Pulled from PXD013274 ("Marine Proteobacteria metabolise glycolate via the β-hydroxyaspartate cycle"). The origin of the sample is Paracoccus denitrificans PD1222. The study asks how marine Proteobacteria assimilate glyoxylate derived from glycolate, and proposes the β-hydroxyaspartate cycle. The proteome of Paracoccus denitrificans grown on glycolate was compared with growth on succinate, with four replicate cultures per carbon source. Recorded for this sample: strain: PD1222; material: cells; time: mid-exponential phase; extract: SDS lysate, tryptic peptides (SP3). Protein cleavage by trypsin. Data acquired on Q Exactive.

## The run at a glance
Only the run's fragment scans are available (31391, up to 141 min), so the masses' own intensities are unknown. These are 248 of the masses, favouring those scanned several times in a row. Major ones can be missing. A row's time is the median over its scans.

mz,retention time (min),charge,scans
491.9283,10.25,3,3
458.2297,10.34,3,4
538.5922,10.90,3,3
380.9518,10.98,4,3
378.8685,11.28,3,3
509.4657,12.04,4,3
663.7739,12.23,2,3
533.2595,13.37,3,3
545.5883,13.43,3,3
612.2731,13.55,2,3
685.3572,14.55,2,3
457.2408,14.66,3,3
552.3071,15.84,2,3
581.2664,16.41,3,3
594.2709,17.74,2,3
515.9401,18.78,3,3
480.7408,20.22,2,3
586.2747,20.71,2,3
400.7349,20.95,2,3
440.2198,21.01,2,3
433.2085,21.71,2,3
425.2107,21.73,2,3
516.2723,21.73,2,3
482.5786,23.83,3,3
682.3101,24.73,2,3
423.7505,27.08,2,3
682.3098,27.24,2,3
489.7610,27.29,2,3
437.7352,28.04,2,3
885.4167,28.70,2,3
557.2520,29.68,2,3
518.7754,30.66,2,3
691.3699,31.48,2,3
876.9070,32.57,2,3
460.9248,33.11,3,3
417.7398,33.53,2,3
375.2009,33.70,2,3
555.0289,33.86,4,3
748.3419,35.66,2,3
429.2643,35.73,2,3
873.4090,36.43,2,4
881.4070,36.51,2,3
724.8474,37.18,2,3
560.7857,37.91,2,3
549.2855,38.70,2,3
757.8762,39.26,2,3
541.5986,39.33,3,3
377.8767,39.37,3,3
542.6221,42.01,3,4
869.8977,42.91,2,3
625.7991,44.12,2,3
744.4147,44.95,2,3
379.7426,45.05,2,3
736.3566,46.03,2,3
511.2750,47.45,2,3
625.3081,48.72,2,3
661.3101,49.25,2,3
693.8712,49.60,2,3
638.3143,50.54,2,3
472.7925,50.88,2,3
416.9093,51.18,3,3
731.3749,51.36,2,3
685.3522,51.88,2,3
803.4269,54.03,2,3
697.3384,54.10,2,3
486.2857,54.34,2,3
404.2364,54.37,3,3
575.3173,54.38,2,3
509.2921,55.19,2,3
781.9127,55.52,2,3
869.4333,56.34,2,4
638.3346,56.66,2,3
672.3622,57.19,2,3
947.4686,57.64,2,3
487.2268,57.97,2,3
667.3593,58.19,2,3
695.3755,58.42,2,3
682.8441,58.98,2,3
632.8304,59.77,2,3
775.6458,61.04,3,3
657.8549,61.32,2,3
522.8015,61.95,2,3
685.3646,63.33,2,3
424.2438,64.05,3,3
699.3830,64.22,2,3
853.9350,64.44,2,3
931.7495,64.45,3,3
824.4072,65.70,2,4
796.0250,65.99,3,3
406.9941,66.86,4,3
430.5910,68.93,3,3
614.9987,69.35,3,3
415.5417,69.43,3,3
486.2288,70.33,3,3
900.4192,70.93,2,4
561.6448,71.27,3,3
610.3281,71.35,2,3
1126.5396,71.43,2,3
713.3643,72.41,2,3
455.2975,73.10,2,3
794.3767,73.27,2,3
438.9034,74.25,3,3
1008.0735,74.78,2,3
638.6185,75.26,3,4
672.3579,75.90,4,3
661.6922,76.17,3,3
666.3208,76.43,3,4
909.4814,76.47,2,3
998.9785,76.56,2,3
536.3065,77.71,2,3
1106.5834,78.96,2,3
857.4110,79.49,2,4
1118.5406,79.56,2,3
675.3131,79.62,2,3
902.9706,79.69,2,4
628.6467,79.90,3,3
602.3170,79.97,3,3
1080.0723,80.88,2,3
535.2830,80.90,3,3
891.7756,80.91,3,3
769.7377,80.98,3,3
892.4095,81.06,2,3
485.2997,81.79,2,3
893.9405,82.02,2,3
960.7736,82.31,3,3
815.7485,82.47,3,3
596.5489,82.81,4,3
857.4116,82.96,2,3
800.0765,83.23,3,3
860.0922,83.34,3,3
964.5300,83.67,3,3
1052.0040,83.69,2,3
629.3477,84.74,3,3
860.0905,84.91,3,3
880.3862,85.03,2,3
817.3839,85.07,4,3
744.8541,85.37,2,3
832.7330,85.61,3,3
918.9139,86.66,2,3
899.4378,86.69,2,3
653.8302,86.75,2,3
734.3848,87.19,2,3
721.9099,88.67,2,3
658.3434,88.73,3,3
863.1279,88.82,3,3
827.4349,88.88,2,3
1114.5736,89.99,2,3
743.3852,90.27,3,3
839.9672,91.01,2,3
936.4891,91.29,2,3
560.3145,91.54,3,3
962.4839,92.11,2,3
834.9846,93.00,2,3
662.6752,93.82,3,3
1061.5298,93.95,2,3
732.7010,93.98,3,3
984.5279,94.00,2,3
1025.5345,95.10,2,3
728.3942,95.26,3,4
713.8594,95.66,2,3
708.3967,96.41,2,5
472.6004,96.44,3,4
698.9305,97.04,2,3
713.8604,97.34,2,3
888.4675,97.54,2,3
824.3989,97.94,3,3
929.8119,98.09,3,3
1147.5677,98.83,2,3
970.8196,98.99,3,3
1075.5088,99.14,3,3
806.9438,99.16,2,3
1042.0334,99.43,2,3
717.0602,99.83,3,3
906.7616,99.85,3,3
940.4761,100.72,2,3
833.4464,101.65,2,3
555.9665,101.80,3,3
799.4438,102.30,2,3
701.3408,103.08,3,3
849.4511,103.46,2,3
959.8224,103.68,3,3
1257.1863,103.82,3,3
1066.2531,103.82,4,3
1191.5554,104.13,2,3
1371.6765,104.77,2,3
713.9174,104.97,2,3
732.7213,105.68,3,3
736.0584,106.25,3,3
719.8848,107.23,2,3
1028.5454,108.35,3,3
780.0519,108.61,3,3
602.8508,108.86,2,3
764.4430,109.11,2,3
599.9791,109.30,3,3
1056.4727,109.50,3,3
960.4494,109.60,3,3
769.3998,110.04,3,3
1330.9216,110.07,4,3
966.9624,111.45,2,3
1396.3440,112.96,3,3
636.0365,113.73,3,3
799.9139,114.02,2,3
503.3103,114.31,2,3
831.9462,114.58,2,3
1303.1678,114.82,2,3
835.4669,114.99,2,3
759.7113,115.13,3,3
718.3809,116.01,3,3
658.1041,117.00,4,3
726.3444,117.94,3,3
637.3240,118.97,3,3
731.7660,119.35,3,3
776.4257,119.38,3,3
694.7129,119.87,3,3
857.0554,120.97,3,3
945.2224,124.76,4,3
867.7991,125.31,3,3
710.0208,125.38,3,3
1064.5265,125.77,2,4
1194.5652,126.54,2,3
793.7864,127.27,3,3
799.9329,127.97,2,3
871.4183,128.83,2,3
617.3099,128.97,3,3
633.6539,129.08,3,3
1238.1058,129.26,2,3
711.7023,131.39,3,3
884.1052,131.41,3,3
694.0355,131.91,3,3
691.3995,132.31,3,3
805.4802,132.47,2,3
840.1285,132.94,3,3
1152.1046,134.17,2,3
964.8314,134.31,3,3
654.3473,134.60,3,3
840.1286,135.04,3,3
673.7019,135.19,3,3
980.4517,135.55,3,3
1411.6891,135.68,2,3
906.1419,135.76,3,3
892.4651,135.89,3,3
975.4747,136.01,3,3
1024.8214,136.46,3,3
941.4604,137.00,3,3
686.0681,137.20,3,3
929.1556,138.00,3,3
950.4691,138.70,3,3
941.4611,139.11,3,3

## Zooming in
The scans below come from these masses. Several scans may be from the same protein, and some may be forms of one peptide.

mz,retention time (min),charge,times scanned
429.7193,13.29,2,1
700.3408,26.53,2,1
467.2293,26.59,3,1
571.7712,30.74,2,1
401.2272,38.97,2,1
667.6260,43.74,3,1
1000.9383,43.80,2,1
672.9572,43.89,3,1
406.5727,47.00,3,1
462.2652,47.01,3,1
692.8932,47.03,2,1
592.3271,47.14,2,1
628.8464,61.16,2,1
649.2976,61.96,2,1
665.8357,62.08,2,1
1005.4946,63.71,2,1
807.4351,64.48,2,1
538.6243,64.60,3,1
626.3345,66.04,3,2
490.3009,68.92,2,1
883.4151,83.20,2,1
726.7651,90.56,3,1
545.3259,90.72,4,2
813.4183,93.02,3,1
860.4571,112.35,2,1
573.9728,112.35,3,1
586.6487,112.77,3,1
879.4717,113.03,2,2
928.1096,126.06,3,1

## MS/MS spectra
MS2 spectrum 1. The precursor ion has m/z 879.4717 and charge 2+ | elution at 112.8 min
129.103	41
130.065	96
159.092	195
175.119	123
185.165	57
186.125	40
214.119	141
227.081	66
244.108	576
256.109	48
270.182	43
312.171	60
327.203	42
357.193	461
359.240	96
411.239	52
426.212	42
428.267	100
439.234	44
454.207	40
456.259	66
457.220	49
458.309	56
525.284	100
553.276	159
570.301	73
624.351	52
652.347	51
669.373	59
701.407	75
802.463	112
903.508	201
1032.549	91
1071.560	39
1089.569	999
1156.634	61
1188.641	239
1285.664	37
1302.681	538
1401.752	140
Matched peaks: y10 (1089.569) | b2 (244.108) | y12 (1302.681) | b3 (357.193) | y11 (1188.641) | y8 (903.508) | immonium W (159.092) | b5-NH3 (553.276) | int(VN) (214.119) | y13 (1401.752) | y1 (175.119) | y7 (802.463) | a4 (428.267) | y3 (359.240) | y9 (1032.549) | y6 (701.407) | b5 (570.301) | b4 (456.259) | b6 (669.373) | y4 (458.309) | b6-NH3 (652.347) | int(GLV) (270.182) | int(LVN) (327.203) | int(VN-CO) (186.125) | y10-H2O (1071.560) | y12-NH3 (1285.664)
Rank 1: WGLVNVGETTGWVALR 0.99
From: SH3, type 3 domain protein (Pden_0401, A1AZ21)

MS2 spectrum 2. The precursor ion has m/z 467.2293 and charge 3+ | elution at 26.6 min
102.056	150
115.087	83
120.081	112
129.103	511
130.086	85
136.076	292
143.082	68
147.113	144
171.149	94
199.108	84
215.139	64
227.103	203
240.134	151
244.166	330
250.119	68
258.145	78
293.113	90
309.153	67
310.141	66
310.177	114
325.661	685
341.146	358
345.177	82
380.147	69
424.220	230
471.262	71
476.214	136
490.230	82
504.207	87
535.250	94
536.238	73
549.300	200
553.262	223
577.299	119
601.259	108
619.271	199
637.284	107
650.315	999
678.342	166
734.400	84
Matched peaks: y5 (650.315) | y5 2+ (325.661) | y1-H2O (129.103) | int(PEN) (341.146) | immonium Y (136.076) | y3 (424.220) | y4 (553.262) | int(PE) (227.103) | b5-H2O (619.271) | b2-H2O (240.134) | a1 (102.056) | y1 (147.113) | y2 (310.177) | b5 (637.284) | y4-H2O (535.250) | int(YE) (293.113) | int(PENY) (504.207) | y1-NH3 (130.086) | int(PE-CO) (199.108) | b2 (258.145) | y4-NH3 (536.238) | int(YES) (380.147) | b5-H2O 2+ (310.141)
Rank 1: EKYESLPENYK 0.99
From: TRAP dicarboxylate transporter-DctP subunit (Pden_1563, A1B2B9)

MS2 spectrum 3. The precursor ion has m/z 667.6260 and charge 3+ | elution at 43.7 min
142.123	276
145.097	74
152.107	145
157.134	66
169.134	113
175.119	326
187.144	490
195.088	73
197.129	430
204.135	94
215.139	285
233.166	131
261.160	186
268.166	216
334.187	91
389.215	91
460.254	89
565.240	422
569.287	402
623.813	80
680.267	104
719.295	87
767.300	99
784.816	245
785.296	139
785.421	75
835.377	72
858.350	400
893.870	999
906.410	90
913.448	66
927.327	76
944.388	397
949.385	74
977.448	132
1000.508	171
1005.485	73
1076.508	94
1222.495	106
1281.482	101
Matched peaks: y15 2+ (893.870) | a2 (187.144) | b2-H2O (197.129) | y5 (565.240) | y14 2+ (858.350) | y16 2+ (944.388) | y1 (175.119) | b2 (215.139) | y13 2+ (784.816) | b3-H2O (268.166) | y6 (680.267) | y11 (1281.482) | y7 (767.300) | y12 2+ (719.295) | y8 (927.327)
Rank 1: LTAFMRPEQC[+57.0215]SDGMSDR 0.99
From: SH3, type 3 domain protein (Pden_0401, A1AZ21)

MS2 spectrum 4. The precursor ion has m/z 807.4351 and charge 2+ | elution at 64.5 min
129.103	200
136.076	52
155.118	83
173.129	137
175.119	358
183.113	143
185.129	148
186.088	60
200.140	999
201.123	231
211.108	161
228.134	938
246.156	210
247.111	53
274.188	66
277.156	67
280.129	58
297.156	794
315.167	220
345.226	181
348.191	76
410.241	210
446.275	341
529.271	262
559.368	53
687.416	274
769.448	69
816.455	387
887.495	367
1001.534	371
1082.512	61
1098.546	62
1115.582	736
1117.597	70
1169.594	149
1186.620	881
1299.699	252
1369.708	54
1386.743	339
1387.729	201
Matched peaks: a2 (200.140) | b2 (228.134) | y11 (1186.620) | b3-H2O (297.156) | y10 (1115.582) | y7 (816.455) | y9 (1001.534) | y8 (887.495) | y1 (175.119) | y4 (446.275) | y13 (1386.743) | y6 (687.416) | y12 (1299.699) | int(LS) (201.123) | b3 (315.167) | b4-H2O (410.241) | y3 (345.226) | b2-NH3 (211.108) | y11-NH3 (1169.594) | int(LA) (185.129) | int(LS-H2O) (183.113) | int(LS-CO) (173.129) | y2 (274.188) | y10-NH3 (1098.546) | int(AN) (186.088) | y13-NH3 (1369.708)
Rank 1: NLSLANNAEQITAVR 0.99
From: Amino acid ABC transporter substrate-binding protein, PAAT family (Pden_1025, A1B0U2)

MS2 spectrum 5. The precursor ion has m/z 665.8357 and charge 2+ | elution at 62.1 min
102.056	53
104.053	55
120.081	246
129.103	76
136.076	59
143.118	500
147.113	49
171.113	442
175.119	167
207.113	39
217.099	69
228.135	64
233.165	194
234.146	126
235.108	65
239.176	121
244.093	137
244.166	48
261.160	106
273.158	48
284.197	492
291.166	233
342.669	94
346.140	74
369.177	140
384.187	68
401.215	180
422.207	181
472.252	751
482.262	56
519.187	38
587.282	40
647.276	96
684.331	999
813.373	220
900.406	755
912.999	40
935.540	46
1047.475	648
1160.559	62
Matched peaks: y6 (684.331) | y8 (900.406) | y4 (472.252) | y9 (1047.475) | a2 (143.118) | b3 (284.197) | b2 (171.113) | immonium F (120.081) | y7 (813.373) | int(IF-CO) (233.165) | y3 (401.215) | y1 (175.119) | int(IF) (261.160) | y6 2+ (342.669) | int(FS-H2O) (217.099) | y3-NH3 (384.187) | int(FS) (235.108) | y10 (1160.559) | immonium E (102.056) | y5 (587.282) | int(FS-CO) (207.113)
Rank 1: GLIFSEPDAPER 0.99
From: SH3, type 3 domain protein (Pden_0401, A1AZ21)

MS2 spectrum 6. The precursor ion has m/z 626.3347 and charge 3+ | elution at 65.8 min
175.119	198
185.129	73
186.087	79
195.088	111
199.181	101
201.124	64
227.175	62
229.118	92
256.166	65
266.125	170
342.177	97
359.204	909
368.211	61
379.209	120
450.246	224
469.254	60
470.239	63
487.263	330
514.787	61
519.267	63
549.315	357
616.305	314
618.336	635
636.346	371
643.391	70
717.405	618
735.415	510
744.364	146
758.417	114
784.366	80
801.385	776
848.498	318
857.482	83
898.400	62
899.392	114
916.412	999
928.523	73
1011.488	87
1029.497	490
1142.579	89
Matched peaks: y8 (916.412) | y3 (359.204) | y7 (801.385) | b7-H2O (618.336) | b8-H2O (717.405) | b8 (735.415) | y9 (1029.497) | b7 (636.346) | b6 (549.315) | y4 (487.263) | b9 (848.498) | y5 (616.305) | b5 (450.246) | y1 (175.119) | b3 (266.125) | y6 (744.364) | b4 (379.209) | y8-NH3 (899.392) | b2 (195.088) | int(IL-CO) (199.181) | y3-NH3 (342.177) | int(LD) (229.118) | y10 (1142.579) | y9-H2O (1011.488) | y7-NH3 (784.366) | int(GQ) (186.087) | int(AL) (185.129) | int(ALA) (256.166) | int(LD-CO) (201.124) | y4-NH3 (470.239) | y8-H2O (898.400) | int(IL) (227.175) | b8 2+ (368.211) | y4-H2O (469.254)
Rank 1: GHALAVSVILDGQEQPSR 0.99
From: SH3, type 3 domain protein (Pden_0401, A1AZ21)

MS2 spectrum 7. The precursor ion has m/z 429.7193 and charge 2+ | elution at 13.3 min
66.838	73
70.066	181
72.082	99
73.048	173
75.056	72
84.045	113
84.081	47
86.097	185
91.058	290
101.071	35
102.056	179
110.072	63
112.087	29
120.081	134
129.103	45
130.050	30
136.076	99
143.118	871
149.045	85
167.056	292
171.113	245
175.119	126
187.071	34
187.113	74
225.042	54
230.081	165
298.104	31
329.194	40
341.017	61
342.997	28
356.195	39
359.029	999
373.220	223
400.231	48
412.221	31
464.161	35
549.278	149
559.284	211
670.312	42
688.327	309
Matched peaks: a2 (143.118) | y6 (688.327) | b2 (171.113) | y3 (373.220) | y5 (559.284) | immonium L/I (86.097) | immonium P (70.066) | immonium E (102.056) | y1 (175.119) | immonium E-H2O (84.045) | y6-H2O (670.312) | y3-NH3 (356.195) | int(EG) (187.071) | immonium R-NH3 (112.087)
Rank 1: GIEGEPTR 0.99
From: SH3, type 3 domain protein (Pden_0401, A1AZ21)

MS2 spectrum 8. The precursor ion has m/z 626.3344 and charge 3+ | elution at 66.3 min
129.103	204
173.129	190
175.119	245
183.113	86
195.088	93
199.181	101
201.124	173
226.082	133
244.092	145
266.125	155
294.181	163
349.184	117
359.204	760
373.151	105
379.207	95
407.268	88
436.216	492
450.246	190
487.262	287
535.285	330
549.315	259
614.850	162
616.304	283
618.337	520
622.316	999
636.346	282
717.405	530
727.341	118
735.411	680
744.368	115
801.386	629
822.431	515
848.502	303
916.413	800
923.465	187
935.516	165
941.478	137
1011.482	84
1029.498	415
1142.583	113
The same precursor as scan 6. The peaks in common include scan 6's y3, y4, y5, y6, y7, y8, y9 and y10.
Matched peaks: y8 (916.413) | y3 (359.204) | b8 (735.411) | y7 (801.386) | b8-H2O (717.405) | b7-H2O (618.337) | y9 (1029.498) | b9 (848.502) | y4 (487.262) | y5 (616.304) | b7 (636.346) | b6 (549.315) | y1 (175.119) | b5 (450.246) | b3 (266.125) | y6-NH3 (727.341) | y6 (744.368) | y10 (1142.583) | b4 (379.207) | b2 (195.088) | y9-H2O (1011.482)
Rank 1: GHALAVSVILDGQEQPSR 0.99
From: SH3, type 3 domain protein (Pden_0401, A1AZ21)

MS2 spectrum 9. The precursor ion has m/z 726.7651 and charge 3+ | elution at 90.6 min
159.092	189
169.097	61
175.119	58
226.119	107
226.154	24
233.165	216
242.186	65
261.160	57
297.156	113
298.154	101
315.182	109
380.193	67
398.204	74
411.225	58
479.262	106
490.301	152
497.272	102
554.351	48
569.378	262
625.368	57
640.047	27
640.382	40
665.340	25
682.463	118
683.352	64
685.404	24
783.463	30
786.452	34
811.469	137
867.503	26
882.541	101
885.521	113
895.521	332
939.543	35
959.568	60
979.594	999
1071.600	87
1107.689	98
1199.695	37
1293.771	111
Matched peaks: y9 (979.594) | y16 2+ (895.521) | y5 (569.378) | a2 (233.165) | immonium W (159.092) | y9 2+ (490.301) | y6 (682.463) | b8 (885.521) | int(PQA) (297.156) | y11 (1293.771) | int(WK) (315.182) | int(PQ) (226.119) | int(PQATV) (497.272) | y8 (882.541) | y10 (1107.689) | b9 (1071.600) | int(PQAT) (398.204) | int(LK) (242.186) | int(PQATVW) (683.352) | int(PA) (169.097) | y17 2+ (959.568) | y1 (175.119) | int(PAEL) (411.225) | b2 (261.160) | y10 2+ (554.351) | y17 3+ 13C (640.382) | b10 (1199.695) | b7 (786.452) | y17 3+ (640.047) | b8-H2O (867.503) | int(KP) (226.154) | b6 (685.404)
Rank 1: FLKPQATVWKPAELPLALR 0.99
From: SH3, type 3 domain protein (Pden_0401, A1AZ21)

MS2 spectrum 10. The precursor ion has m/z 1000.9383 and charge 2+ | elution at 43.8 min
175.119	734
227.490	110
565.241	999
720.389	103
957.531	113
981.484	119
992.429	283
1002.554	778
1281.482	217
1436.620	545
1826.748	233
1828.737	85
Same neutral mass as scan 3, in a different charge state and at about the same time. Recurring here: that scan's y1, y5 and y11.
Matched peaks: y5 (565.241) | y1 (175.119) | b12 (1436.620) | p-NH3 2+ (992.429) | b16 (1826.748) | y11 (1281.482) | b6 (720.389)
Rank 1: LTAFMRPEQC[+57.0215]SDGMSDR 0.60 / something unlisted 0.40
From: SH3, type 3 domain protein (Pden_0401, A1AZ21), if the peptide is right

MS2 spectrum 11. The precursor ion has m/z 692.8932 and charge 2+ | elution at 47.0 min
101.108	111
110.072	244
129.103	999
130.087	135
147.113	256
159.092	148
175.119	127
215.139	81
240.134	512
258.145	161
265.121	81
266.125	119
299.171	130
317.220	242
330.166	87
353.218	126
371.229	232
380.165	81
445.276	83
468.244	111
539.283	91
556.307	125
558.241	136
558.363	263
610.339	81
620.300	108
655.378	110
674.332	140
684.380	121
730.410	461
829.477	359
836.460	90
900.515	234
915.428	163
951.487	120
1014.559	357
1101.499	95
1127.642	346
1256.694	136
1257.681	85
Matched peaks: y1-H2O (129.103) | b2-H2O (240.134) | y7 (730.410) | y8 (829.477) | y10 (1014.559) | y11 (1127.642) | y5 (558.363) | y1 (147.113) | y3 (317.220) | y9 (900.515) | b3 (371.229) | b2 (258.145) | y12 (1256.694) | y1-NH3 (130.087) | int(INA) (299.171) | b3-H2O (353.218) | b5 (556.307) | p-NH3 2+ (684.380) | b4-NH3 (468.244) | a1 (101.108) | b6 (655.378) | b5-NH3 (539.283) | y4 (445.276)
Rank 1: KEINAVGDLQGLK 0.99
From: TRAP dicarboxylate transporter-DctP subunit (Pden_1563, A1B2B9)

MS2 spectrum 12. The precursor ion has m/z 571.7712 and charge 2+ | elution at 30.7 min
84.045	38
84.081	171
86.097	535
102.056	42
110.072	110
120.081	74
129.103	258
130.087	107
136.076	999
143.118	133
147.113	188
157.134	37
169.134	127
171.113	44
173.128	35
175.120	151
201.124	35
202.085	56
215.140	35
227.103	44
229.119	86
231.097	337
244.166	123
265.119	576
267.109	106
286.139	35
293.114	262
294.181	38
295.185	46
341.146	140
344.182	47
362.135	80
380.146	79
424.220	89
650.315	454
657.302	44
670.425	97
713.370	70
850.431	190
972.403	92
Compared with scan 2, this peptide measures about 257.14 Da lighter. The peaks in common include that scan's y1, y3 and y5. Moved by the same mass: that scan's b5 to 380.146 (b3 here).
Matched peaks: immonium Y (136.076) | a2 (265.119) | immonium L/I (86.097) | y5 (650.315) | b2 (293.114) | y1-H2O (129.103) | y7 (850.431) | y1 (147.113) | immonium K-NH3 (84.081) | int(PEN) (341.146) | y1-NH3 (130.087) | y3 (424.220) | b3-H2O (362.135) | b3 (380.146) | int(PE) (227.103) | immonium E (102.056) | immonium E-H2O (84.045) | int(SL) (201.124) | int(SL-CO) (173.128)
Rank 1: YESLPENYK 0.99
From: TRAP dicarboxylate transporter-DctP subunit (Pden_1563, A1B2B9)

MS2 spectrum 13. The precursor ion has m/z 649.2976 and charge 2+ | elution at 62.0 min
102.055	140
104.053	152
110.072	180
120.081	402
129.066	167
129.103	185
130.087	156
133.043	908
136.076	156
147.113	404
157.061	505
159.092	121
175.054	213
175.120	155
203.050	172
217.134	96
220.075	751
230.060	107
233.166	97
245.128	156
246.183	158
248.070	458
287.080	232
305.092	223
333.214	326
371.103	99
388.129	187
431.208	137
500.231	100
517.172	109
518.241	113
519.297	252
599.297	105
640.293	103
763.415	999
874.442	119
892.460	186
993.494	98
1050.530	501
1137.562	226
Matched peaks: y6 (763.415) | a1 (133.043) | a2 (220.075) | y9 (1050.530) | b2 (248.070) | y1 (147.113) | immonium F (120.081) | y3 (333.214) | y4 (519.297) | b3-H2O (287.080) | y10 (1137.562) | b3 (305.092) | b4-H2O (388.129) | y7 (892.460) | y1-H2O (129.103) | y2 (246.183) | y1-NH3 (130.087) | int(PF) (245.128) | immonium E (102.055) | int(PFW) (431.208) | immonium W (159.092) | y7-H2O (874.442) | int(PFWS) (518.241) | b5-H2O (517.172) | b2-H2O (230.060) | p-H2O 2+ (640.293) | y8 (993.494) | int(PF-CO) (217.134)
Rank 1: C[+57.0215]SGTEPFWSVK 0.99
From: SH3, type 3 domain protein (Pden_0401, A1AZ21)

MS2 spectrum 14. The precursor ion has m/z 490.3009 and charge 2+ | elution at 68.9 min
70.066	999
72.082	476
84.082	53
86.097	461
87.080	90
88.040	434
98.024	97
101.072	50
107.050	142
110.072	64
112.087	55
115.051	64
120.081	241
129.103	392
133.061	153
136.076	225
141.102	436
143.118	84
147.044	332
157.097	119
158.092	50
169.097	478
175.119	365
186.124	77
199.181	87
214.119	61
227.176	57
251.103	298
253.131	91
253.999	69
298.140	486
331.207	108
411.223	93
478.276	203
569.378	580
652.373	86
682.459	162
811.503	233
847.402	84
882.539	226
Compared with scan 9, the neutral mass is about 1198.69 Da lighter. The peaks in common include that scan's y1, y5, y6 and y8.
Matched peaks: immonium P (70.066) | y5 (569.378) | b3 (298.140) | b2 (169.097) | immonium L/I (86.097) | a2 (141.102) | y1 (175.119) | y7 (811.503) | y8 (882.539) | y6 (682.459) | b4 (411.223) | immonium R-NH3 (112.087) | y1-NH3 (158.092)
Rank 1: PAELPLALR 0.99
From: SH3, type 3 domain protein (Pden_0401, A1AZ21)

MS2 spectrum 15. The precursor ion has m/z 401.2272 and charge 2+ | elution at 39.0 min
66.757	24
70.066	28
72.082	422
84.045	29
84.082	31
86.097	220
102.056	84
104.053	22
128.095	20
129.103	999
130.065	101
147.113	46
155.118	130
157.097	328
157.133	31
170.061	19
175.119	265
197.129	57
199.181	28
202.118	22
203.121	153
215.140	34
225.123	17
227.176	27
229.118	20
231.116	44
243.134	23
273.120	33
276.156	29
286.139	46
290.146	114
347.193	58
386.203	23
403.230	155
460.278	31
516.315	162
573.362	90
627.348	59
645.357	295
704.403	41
Matched peaks: a2 (129.103) | immonium V (72.082) | b2 (157.097) | y5 (645.357) | y1 (175.119) | immonium L/I (86.097) | y4 (516.315) | y3 (403.230) | y2 (290.146) | immonium E (102.056) | y5-H2O (627.348) | b3 (286.139) | int(EL-CO) (215.140) | y2-NH3 (273.120) | immonium E-H2O (84.045) | int(LL-CO) (199.181) | int(LL) (227.176) | y3-NH3 (386.203) | int(EL) (243.134) | int(VE) (229.118) | int(EL-H2O) (225.123)
Rank 1: GVELLDR 0.99
From: SH3, type 3 domain protein (Pden_0401, A1AZ21)

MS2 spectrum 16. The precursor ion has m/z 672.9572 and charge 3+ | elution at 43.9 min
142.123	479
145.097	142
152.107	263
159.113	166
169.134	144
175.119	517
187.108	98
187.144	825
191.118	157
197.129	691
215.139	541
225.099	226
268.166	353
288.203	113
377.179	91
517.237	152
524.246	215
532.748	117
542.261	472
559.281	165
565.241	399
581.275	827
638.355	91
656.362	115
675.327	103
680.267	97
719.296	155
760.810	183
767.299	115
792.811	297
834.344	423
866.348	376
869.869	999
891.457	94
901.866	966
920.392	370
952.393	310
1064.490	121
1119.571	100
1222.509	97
Relative to scan 3, the neutral mass is about 15.99 Da heavier. The peaks in common include that scan's b2, y1, y5, y6, y7 and y12 2+. Moved by the same mass, divided by the ion's charge: scan 3's y13 2+ to 792.811, y14 2+ to 866.348, y15 2+ to 901.866, y16 2+ to 952.393.
Matched peaks: y15-CH4SO 2+ (869.869) | y15 2+ (901.866) | a2 (187.144) | b2-H2O (197.129) | b2 (215.139) | y1 (175.119) | y14-CH4SO 2+ (834.344) | y5 (565.241) | y14 2+ (866.348) | y16-CH4SO 2+ (920.392) | b3-H2O (268.166) | y16 2+ (952.393) | y13 2+ (792.811) | y13-CH4SO 2+ (760.810) | y12 2+ (719.296) | y7 (767.299) | y6 (680.267) | y3 (377.179)
Rank 1: LTAFM[+15.9949]RPEQC[+57.0215]SDGMSDR 0.99
From: SH3, type 3 domain protein (Pden_0401, A1AZ21)

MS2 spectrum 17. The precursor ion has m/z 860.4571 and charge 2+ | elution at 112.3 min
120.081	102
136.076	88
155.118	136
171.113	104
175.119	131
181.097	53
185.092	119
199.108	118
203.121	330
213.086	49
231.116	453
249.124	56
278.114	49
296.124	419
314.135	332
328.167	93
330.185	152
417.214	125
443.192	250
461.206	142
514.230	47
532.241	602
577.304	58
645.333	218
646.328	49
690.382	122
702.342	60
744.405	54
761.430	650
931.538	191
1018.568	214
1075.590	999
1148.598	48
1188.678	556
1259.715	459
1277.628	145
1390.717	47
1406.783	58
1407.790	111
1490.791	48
Matched peaks: y11 (1075.590) | y7 (761.430) | b5 (532.241) | y12 (1188.678) | y13 (1259.715) | b3-H2O (296.124) | b3 (314.135) | b4-H2O (443.192) | b6 (645.333) | y10 (1018.568) | y9 (931.538) | b4 (461.206) | y1 (175.119) | int(PTFA) (417.214) | a2 (185.092) | int(PT) (199.108) | int(LG) (171.113) | immonium F (120.081) | b7 (702.342) | y14 (1406.783) | int(TF) (249.124) | y7-NH3 (744.405) | int(PT-H2O) (181.097) | b2 (213.086) | y15-NH3 (1490.791) | b5-H2O (514.230)
Rank 1: DPTFALGSAVPFALSAR 0.99
From: TRAP dicarboxylate transporter-DctP subunit (Pden_1563, A1B2B9)

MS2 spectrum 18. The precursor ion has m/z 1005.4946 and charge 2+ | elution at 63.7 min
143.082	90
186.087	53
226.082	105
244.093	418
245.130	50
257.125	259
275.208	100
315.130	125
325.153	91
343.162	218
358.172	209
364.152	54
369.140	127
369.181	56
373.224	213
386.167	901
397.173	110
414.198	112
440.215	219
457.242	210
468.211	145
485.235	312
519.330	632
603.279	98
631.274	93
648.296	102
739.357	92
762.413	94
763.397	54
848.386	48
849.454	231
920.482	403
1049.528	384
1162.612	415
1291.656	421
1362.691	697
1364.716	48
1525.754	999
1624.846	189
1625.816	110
Matched peaks: y13 (1525.754) | b4 (386.167) | y12 (1362.691) | y4 (519.330) | y11 (1291.656) | int(NE) (244.093) | y10 (1162.612) | y8 (920.482) | y9 (1049.528) | b5 (485.235) | b3 (257.125) | y7 (849.454) | int(NEV) (343.162) | int(PFK) (373.224) | a5 (457.242) | a4 (358.172) | b5-NH3 (468.211) | b4-NH3 (369.140) | int(ANE) (315.130) | int(ANEV) (414.198) | int(NE-H2O) (226.082) | b6 (648.296) | y2 (275.208) | y6 (762.413) | b6-NH3 (631.274) | int(NEV-H2O) (325.153) | b2 (143.082) | int(YAE) (364.152) | int(AN) (186.087) | int(PF) (245.130) | b8 (848.386)
Rank 1: AANEVYAELEASNEPFKK 0.99
From: TRAP dicarboxylate transporter-DctP subunit (Pden_1563, A1B2B9)

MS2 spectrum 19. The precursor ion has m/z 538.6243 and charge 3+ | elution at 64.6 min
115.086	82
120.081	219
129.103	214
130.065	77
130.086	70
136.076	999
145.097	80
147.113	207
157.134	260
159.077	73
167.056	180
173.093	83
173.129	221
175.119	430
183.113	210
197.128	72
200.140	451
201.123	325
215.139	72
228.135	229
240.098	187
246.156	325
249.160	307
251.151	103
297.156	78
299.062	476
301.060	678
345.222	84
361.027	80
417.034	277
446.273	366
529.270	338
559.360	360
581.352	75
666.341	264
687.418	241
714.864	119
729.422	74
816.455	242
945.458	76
The same neutral mass as scan 4, at another charge and at about the same time. The peaks in common include scan 4's b2, y1, y3, y4, y6 and y7.
Matched peaks: a2 (200.140) | y1 (175.119) | y4 (446.273) | y5 (559.360) | y7 (816.455) | y6 (687.418) | b2 (228.135) | y3 (345.222) | b3-H2O (297.156)
Rank 1: NLSLANNAEQITAVR 0.99
From: Amino acid ABC transporter substrate-binding protein, PAAT family (Pden_1025, A1B0U2)

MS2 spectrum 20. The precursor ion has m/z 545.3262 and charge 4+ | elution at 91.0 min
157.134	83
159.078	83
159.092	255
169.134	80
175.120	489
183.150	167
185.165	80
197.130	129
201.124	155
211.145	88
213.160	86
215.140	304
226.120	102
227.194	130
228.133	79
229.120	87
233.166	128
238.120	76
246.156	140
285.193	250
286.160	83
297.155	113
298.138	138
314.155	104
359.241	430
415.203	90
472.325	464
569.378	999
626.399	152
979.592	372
Same neutral mass as scan 9, at another charge and at about the same time. Recurring here: that scan's y1, y5 and y9.
Matched peaks: y5 (569.378) | y1 (175.120) | y4 (472.325) | y3 (359.241) | y9 (979.592) | immonium W (159.092) | y5 2+ (285.193) | int(LP-CO) (183.150) | int(TV) (201.124) | int(PAE) (298.138) | a2 (233.166) | int(PQA) (297.155) | int(PQ) (226.120) | int(LP) (211.145)
Rank 1: FLKPQATVWKPAELPLALR 0.90
From: SH3, type 3 domain protein (Pden_0401, A1AZ21)

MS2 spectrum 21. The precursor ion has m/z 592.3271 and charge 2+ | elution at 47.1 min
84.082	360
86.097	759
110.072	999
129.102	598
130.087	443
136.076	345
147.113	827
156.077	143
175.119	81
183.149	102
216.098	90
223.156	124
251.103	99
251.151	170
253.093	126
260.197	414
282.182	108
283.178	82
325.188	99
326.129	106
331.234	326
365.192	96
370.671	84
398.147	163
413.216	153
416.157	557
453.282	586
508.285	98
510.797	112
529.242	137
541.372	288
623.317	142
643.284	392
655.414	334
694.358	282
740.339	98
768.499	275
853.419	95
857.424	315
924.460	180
Matched peaks: immonium H (110.072) | y1 (147.113) | immonium L/I (86.097) | y1-H2O (129.102) | y8 2+ (453.282) | b3 (416.157) | y1-NH3 (130.087) | y2 (260.197) | b5 (643.284) | immonium K-NH3 (84.082) | immonium Y (136.076) | y6 (655.414) | y3 (331.234) | y5 (541.372) | y7 (768.499) | b8 (924.460) | int(HL) (251.151) | b3-H2O (398.147) | b4 (529.242) | int(DH) (253.093) | int(HL-CO) (223.156) | y9 2+ (510.797) | int(PIA) (282.182) | a2 (251.103) | int(LNP) (325.188) | b6 (740.339) | int(HLN) (365.192) | b7 (853.419) | b6 2+ (370.671)
Rank 1: YDHLNPIALK 0.99
From: TRAP dicarboxylate transporter-DctP subunit (Pden_1563, A1B2B9)

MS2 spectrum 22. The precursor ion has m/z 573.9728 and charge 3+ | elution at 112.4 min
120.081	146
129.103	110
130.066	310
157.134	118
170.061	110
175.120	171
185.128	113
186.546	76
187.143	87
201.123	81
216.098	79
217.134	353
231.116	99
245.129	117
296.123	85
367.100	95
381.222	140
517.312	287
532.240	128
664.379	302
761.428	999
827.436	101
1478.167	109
Same neutral mass as scan 17, at another charge and at about the same time. Shared peaks include that scan's b5, y1 and y7.
Matched peaks: y7 (761.428) | int(PF-CO) (217.134) | y6 (664.379) | y5 (517.312) | y1 (175.120) | immonium F (120.081) | y7 2+ (381.222) | b5 (532.240) | int(AL-CO) (157.134) | int(PF) (245.129) | int(AL) (185.128) | b3-H2O (296.123) | int(LS) (201.123) | int(GSA) (216.098)
Rank 1: DPTFALGSAVPFALSAR 0.90
From: TRAP dicarboxylate transporter-DctP subunit (Pden_1563, A1B2B9)

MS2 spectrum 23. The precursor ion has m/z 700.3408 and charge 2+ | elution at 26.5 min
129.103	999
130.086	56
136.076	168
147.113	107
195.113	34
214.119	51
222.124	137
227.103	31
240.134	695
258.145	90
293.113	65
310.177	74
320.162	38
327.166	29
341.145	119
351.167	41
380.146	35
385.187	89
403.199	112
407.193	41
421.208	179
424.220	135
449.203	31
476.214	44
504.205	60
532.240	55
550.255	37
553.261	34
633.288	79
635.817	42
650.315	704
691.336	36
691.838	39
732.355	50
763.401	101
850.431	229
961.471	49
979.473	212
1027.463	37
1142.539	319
The same neutral mass as scan 2, in a different charge state and at about the same time. Recurring here: scan 2's b2, y1, y2, y3, y4 and y5.
Matched peaks: y1-H2O (129.103) | y5 (650.315) | b2-H2O (240.134) | y9 (1142.539) | y7 (850.431) | y8 (979.473) | b3 (421.208) | immonium Y (136.076) | y3 (424.220) | int(PEN) (341.145) | b3-H2O (403.199) | y1 (147.113) | y6 (763.401) | b2 (258.145) | y5-NH3 (633.288) | y2 (310.177) | int(YE) (293.113) | y1-NH3 (130.086) | b4-H2O (532.240) | b6-H2O (732.355) | y8-H2O (961.471) | y10 2+ (635.817) | y3-NH3 (407.193) | p-H2O 2+ 13C (691.838) | b4 (550.255) | p-H2O 2+ (691.336) | int(YES) (380.146) | y4 (553.261) | int(PE) (227.103)
Rank 1: EKYESLPENYK 0.99
From: TRAP dicarboxylate transporter-DctP subunit (Pden_1563, A1B2B9)

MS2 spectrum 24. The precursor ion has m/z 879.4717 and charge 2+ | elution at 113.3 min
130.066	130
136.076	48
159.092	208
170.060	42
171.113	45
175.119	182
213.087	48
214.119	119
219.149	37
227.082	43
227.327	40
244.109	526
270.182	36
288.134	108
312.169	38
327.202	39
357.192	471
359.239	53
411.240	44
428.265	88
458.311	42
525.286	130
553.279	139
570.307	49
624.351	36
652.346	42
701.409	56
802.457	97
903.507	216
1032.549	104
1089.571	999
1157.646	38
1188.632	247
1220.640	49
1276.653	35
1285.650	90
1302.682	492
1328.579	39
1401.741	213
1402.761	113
The same precursor as scan 1. Recurring here: scan 1's y6, y7, y8, y9, y10, y11, y12 and y13.
Matched peaks: y10 (1089.571) | b2 (244.109) | y12 (1302.682) | b3 (357.192) | y11 (1188.632) | y8 (903.507) | y13 (1401.741) | immonium W (159.092) | y1 (175.119) | b5-NH3 (553.279) | int(VN) (214.119) | y9 (1032.549) | y7 (802.457) | y12-NH3 (1285.650) | y6 (701.409) | y3 (359.239) | b5 (570.307) | int(GL) (171.113) | b6-NH3 (652.346) | y4 (458.311) | int(LVN) (327.202) | int(GLV) (270.182)
Rank 1: WGLVNVGETTGWVALR 0.99
From: SH3, type 3 domain protein (Pden_0401, A1AZ21)

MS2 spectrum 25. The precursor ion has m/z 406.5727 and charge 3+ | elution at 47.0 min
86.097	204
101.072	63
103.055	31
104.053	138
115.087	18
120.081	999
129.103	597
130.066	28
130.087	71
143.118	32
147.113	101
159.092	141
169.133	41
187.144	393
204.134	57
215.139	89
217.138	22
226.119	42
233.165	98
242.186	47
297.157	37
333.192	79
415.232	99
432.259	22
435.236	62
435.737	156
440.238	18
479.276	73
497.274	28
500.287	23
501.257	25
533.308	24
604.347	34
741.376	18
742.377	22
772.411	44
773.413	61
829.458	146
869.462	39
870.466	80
Compared with scan 9, the neutral mass is about 960.58 Da lighter. Shifted by that mass, divided by the ion's charge: that scan's y10 to 147.113 (y1 here), y11 to 333.192 (y2 here), y16 2+ to 415.232 (y7 2+ here), y17 2+ to 479.276 (y8 2+ here).
Matched peaks: immonium F (120.081) | y1-H2O (129.103) | immonium L/I (86.097) | y7 (829.458) | immonium W (159.092) | y1 (147.113) | y7 2+ (415.232) | a2 (233.165) | y2 (333.192) | y8 2+ (479.276) | y1-NH3 (130.087) | immonium Q (101.072) | int(LK) (242.186) | int(PQ) (226.119) | int(PQA) (297.157) | y5 (604.347) | int(PQATV) (497.274) | y4 (533.308) | y3 (432.259)
Rank 1: FLKPQATVWK 0.99
From: SH3, type 3 domain protein (Pden_0401, A1AZ21)

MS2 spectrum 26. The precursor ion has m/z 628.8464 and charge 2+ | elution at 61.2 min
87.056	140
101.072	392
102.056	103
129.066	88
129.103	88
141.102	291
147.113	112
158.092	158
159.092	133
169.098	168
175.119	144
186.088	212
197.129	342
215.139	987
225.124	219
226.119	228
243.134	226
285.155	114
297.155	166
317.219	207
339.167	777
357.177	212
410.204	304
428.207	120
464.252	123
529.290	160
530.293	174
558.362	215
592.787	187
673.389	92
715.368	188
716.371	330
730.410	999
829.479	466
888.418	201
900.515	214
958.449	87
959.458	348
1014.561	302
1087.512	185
Compared with scan 11, the neutral mass is about 128.09 Da lighter. Recurring here: that scan's y1, y3, y5, y7, y8, y9 and y10. Moved by the same mass: that scan's b3 to 243.134 (b2 here).
Matched peaks: y7 (730.410) | a2 (215.139) | b3-H2O (339.167) | y8 (829.479) | immonium Q (101.072) | b4-H2O (410.204) | y10 (1014.561) | b2 (243.134) | b2-H2O (225.124) | y5 (558.362) | y9 (900.515) | int(NA) (186.088) | b3 (357.177) | y3 (317.219) | int(NA-CO) (158.092) | immonium N (87.056) | int(NAV) (285.155) | y1 (147.113) | a1 (102.056) | y6 (673.389) | y1-H2O (129.103)
Rank 1: EINAVGDLQGLK 0.99
From: TRAP dicarboxylate transporter-DctP subunit (Pden_1563, A1B2B9)
Probable co-eluting peptide: APQAGDWPAWR (2+), giving b2 (169.098) | y1 (175.119) | b3 (297.155) | y4 (529.290) | y5 (715.368) | y8 (958.449)

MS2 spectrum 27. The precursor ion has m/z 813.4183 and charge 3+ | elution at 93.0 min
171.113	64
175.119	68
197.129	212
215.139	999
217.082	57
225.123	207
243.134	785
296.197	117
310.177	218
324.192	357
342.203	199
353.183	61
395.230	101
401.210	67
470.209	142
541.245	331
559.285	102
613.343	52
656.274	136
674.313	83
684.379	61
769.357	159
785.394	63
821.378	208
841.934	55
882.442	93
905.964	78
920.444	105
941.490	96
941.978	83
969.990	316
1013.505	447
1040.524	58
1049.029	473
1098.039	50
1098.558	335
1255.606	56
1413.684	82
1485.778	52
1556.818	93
Matched peaks: a2 (215.139) | b2 (243.134) | y19 2+ (1049.029) | y18 2+ (1013.505) | b3-H2O (324.192) | y20 2+ (1098.558) | y4 (541.245) | y17 2+ (969.990) | y2 (310.177) | b2-H2O (225.123) | b3 (342.203) | y6 (769.357) | y3 (470.209) | y5 (656.274) | b4-H2O (395.230) | y16 2+ (941.490) | y7 (882.442) | b15 (1556.818) | y12 (1413.684) | y15 2+ (905.964) | int(VA) (171.113) | y13 2+ (785.394) | y19-NH3 2+ (1040.524) | y14 2+ (841.934)
Rank 1: ELVASGAQLRPFSAEILDAC[+57.0215]YK 0.99
From: TRAP dicarboxylate transporter-DctP subunit (Pden_1563, A1B2B9)

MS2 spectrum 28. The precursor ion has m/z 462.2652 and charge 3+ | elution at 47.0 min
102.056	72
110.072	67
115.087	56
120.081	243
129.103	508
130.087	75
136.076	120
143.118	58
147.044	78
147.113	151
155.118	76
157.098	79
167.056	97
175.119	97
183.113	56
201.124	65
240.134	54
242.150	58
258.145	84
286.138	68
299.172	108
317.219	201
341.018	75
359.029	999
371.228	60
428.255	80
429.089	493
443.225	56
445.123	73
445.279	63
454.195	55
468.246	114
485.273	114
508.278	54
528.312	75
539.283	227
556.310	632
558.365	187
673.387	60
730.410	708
Same neutral mass as scan 11, at another charge and at about the same time. Shared peaks include scan 11's b2, b3, b5, y1, y3, y4, y5 and y7.
Matched peaks: y7 (730.410) | b5 (556.310) | y1-H2O (129.103) | b5-NH3 (539.283) | y3 (317.219) | y5 (558.365) | y1 (147.113) | b4-NH3 (468.246) | b4 (485.273) | int(INA) (299.172) | b2 (258.145) | y4-NH3 (428.255) | int(VG) (157.098) | a5 (528.312) | y1-NH3 (130.087) | immonium E (102.056) | int(GDL) (286.138) | y4 (445.279) | b3 (371.228) | y6 (673.387) | int(LQ) (242.150) | b2-H2O (240.134)
Rank 1: KEINAVGDLQGLK 0.99
From: TRAP dicarboxylate transporter-DctP subunit (Pden_1563, A1B2B9)

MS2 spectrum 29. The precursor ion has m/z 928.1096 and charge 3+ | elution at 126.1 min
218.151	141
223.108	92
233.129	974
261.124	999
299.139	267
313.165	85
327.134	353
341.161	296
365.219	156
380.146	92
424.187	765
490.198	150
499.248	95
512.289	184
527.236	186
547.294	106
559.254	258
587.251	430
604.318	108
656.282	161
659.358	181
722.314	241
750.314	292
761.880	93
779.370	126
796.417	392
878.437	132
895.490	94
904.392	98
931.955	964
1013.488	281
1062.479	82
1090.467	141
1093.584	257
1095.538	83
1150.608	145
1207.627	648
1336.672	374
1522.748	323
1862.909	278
Matched peaks: int(PY) (261.124) | int(PY-CO) (233.129) | y16 2+ (931.955) | int(PYY) (424.187) | y11 (1207.627) | int(PYYY) (587.251) | y6 (796.417) | y12 (1336.672) | int(YY) (327.134) | y13 (1522.748) | int(PGW) (341.161) | int(PYYYY) (750.314) | y17 2+ (1013.488) | y16 (1862.909) | int(YY-CO) (299.139) | y9 (1093.584) | y4 (512.289) | y5 (659.358) | int(PGWWE) (656.282) | y3 (365.219) | int(YYY) (490.198) | y10 (1150.608) | y2 (218.151) | y11 2+ (604.318) | y9 2+ (547.294) | y7 (895.490) | y13 2+ (761.880) | b18 2+ (1062.479)
Rank 1: VAPYYYYPGWWEGGPTVHFFFAK 0.99
From: TRAP dicarboxylate transporter-DctP subunit (Pden_1563, A1B2B9)

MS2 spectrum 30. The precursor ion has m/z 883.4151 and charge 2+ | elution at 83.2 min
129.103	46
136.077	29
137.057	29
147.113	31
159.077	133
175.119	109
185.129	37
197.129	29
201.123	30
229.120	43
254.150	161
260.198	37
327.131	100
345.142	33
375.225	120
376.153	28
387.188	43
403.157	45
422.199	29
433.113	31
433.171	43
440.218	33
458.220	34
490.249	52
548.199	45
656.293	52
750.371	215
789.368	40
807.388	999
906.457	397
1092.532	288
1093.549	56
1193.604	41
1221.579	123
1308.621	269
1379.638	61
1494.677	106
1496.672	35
Matched peaks: y7 (807.388) | y8 (906.457) | y9 (1092.532) | y11 (1308.621) | y6 (750.371) | b3-H2O (254.150) | b2 (159.077) | y10 (1221.579) | y3 (375.225) | y13 (1494.677) | y12 (1379.638) | y4 (490.249) | b7-H2O (656.293) | y1-H2O (129.103) | int(GPYD) (433.171) | b4 (387.188) | int(ID) (229.120) | y7-H2O (789.368) | y2 (260.198) | b5 (458.220) | b5-H2O (440.218) | y1 (147.113) | int(ID-CO) (201.123) | immonium Y (136.077) | int(PYD) (376.153)
Rank 1: GTIDASEWVGPYDDLK 0.99
From: TRAP dicarboxylate transporter-DctP subunit (Pden_1563, A1B2B9)

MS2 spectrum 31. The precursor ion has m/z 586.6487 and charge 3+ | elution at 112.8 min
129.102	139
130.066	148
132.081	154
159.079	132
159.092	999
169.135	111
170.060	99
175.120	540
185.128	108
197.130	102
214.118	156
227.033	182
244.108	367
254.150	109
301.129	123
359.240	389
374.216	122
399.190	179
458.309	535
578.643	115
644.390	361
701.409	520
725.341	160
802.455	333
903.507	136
Same neutral mass as scan 1, at another charge and at about the same time. The peaks in common include scan 1's b2, y1, y3, y4, y6, y7 and y8.
Matched peaks: immonium W (159.092) | y1 (175.120) | y4 (458.309) | y6 (701.409) | y3 (359.240) | b2 (244.108) | y5 (644.390) | y7 (802.455) | int(VN) (214.118) | y8 (903.507) | int(AL) (185.128)
Rank 1: WGLVNVGETTGWVALR 0.99
From: SH3, type 3 domain protein (Pden_0401, A1AZ21)

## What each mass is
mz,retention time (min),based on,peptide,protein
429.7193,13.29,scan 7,GIEGEPTR,"SH3, type 3 domain protein (A1AZ21)"
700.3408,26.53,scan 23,EKYESLPENYK,TRAP dicarboxylate transporter-DctP subunit (A1B2B9)
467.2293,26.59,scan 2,EKYESLPENYK,TRAP dicarboxylate transporter-DctP subunit (A1B2B9)
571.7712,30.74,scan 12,YESLPENYK,TRAP dicarboxylate transporter-DctP subunit (A1B2B9)
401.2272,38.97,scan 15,GVELLDR,"SH3, type 3 domain protein (A1AZ21)"
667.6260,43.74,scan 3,LTAFMRPEQC[+57.0215]SDGMSDR,"SH3, type 3 domain protein (A1AZ21)"
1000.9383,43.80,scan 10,LTAFMRPEQC[+57.0215]SDGMSDR (uncertain),"SH3, type 3 domain protein (A1AZ21), if the peptide is right"
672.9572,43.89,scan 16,LTAFM[+15.9949]RPEQC[+57.0215]SDGMSDR,"SH3, type 3 domain protein (A1AZ21)"
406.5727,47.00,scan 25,FLKPQATVWK,"SH3, type 3 domain protein (A1AZ21)"
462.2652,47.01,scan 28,KEINAVGDLQGLK,TRAP dicarboxylate transporter-DctP subunit (A1B2B9)
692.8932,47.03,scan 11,KEINAVGDLQGLK,TRAP dicarboxylate transporter-DctP subunit (A1B2B9)
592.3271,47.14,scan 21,YDHLNPIALK,TRAP dicarboxylate transporter-DctP subunit (A1B2B9)
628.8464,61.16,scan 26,EINAVGDLQGLK,TRAP dicarboxylate transporter-DctP subunit (A1B2B9)
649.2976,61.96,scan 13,C[+57.0215]SGTEPFWSVK,"SH3, type 3 domain protein (A1AZ21)"
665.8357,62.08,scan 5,GLIFSEPDAPER,"SH3, type 3 domain protein (A1AZ21)"
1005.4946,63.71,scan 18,AANEVYAELEASNEPFKK,TRAP dicarboxylate transporter-DctP subunit (A1B2B9)
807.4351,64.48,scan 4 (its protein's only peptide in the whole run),NLSLANNAEQITAVR,"Amino acid ABC transporter substrate-binding protein, PAAT family (A1B0U2) (rests on one peptide)"
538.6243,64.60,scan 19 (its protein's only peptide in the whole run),NLSLANNAEQITAVR,"Amino acid ABC transporter substrate-binding protein, PAAT family (A1B0U2) (rests on one peptide)"
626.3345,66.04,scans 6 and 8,GHALAVSVILDGQEQPSR,"SH3, type 3 domain protein (A1AZ21)"
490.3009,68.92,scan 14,PAELPLALR,"SH3, type 3 domain protein (A1AZ21)"
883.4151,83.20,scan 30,GTIDASEWVGPYDDLK,TRAP dicarboxylate transporter-DctP subunit (A1B2B9)
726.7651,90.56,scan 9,FLKPQATVWKPAELPLALR,"SH3, type 3 domain protein (A1AZ21)"
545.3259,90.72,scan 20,FLKPQATVWKPAELPLALR,"SH3, type 3 domain protein (A1AZ21)"
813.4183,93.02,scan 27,ELVASGAQLRPFSAEILDAC[+57.0215]YK,TRAP dicarboxylate transporter-DctP subunit (A1B2B9)
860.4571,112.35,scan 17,DPTFALGSAVPFALSAR,TRAP dicarboxylate transporter-DctP subunit (A1B2B9)
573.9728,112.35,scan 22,DPTFALGSAVPFALSAR,TRAP dicarboxylate transporter-DctP subunit (A1B2B9)
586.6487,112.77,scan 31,WGLVNVGETTGWVALR,"SH3, type 3 domain protein (A1AZ21)"
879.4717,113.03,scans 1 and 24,WGLVNVGETTGWVALR,"SH3, type 3 domain protein (A1AZ21)"
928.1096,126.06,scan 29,VAPYYYYPGWWEGGPTVHFFFAK,TRAP dicarboxylate transporter-DctP subunit (A1B2B9)

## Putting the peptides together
- Scans 1, 3, 5, 6, 7, 8, 9, 13, 14, 15, 16, 20, 24, 25 and 31: 10 peptides of SH3, type 3 domain protein (Pden_0401, A1AZ21). These scans cover residues 60-66, 72-117, 122-133, 144-151 and 162-196 of its 206 residues. Scan 10 may belong here too.
- Scans 2, 11, 12, 17, 18, 21, 22, 23, 26, 27, 28, 29 and 30: 10 peptides of TRAP dicarboxylate transporter-DctP subunit (Pden_1563, A1B2B9). These scans cover residues 114-130, 172-184, 217-232, 238-271 and 289-338 of its 374 residues.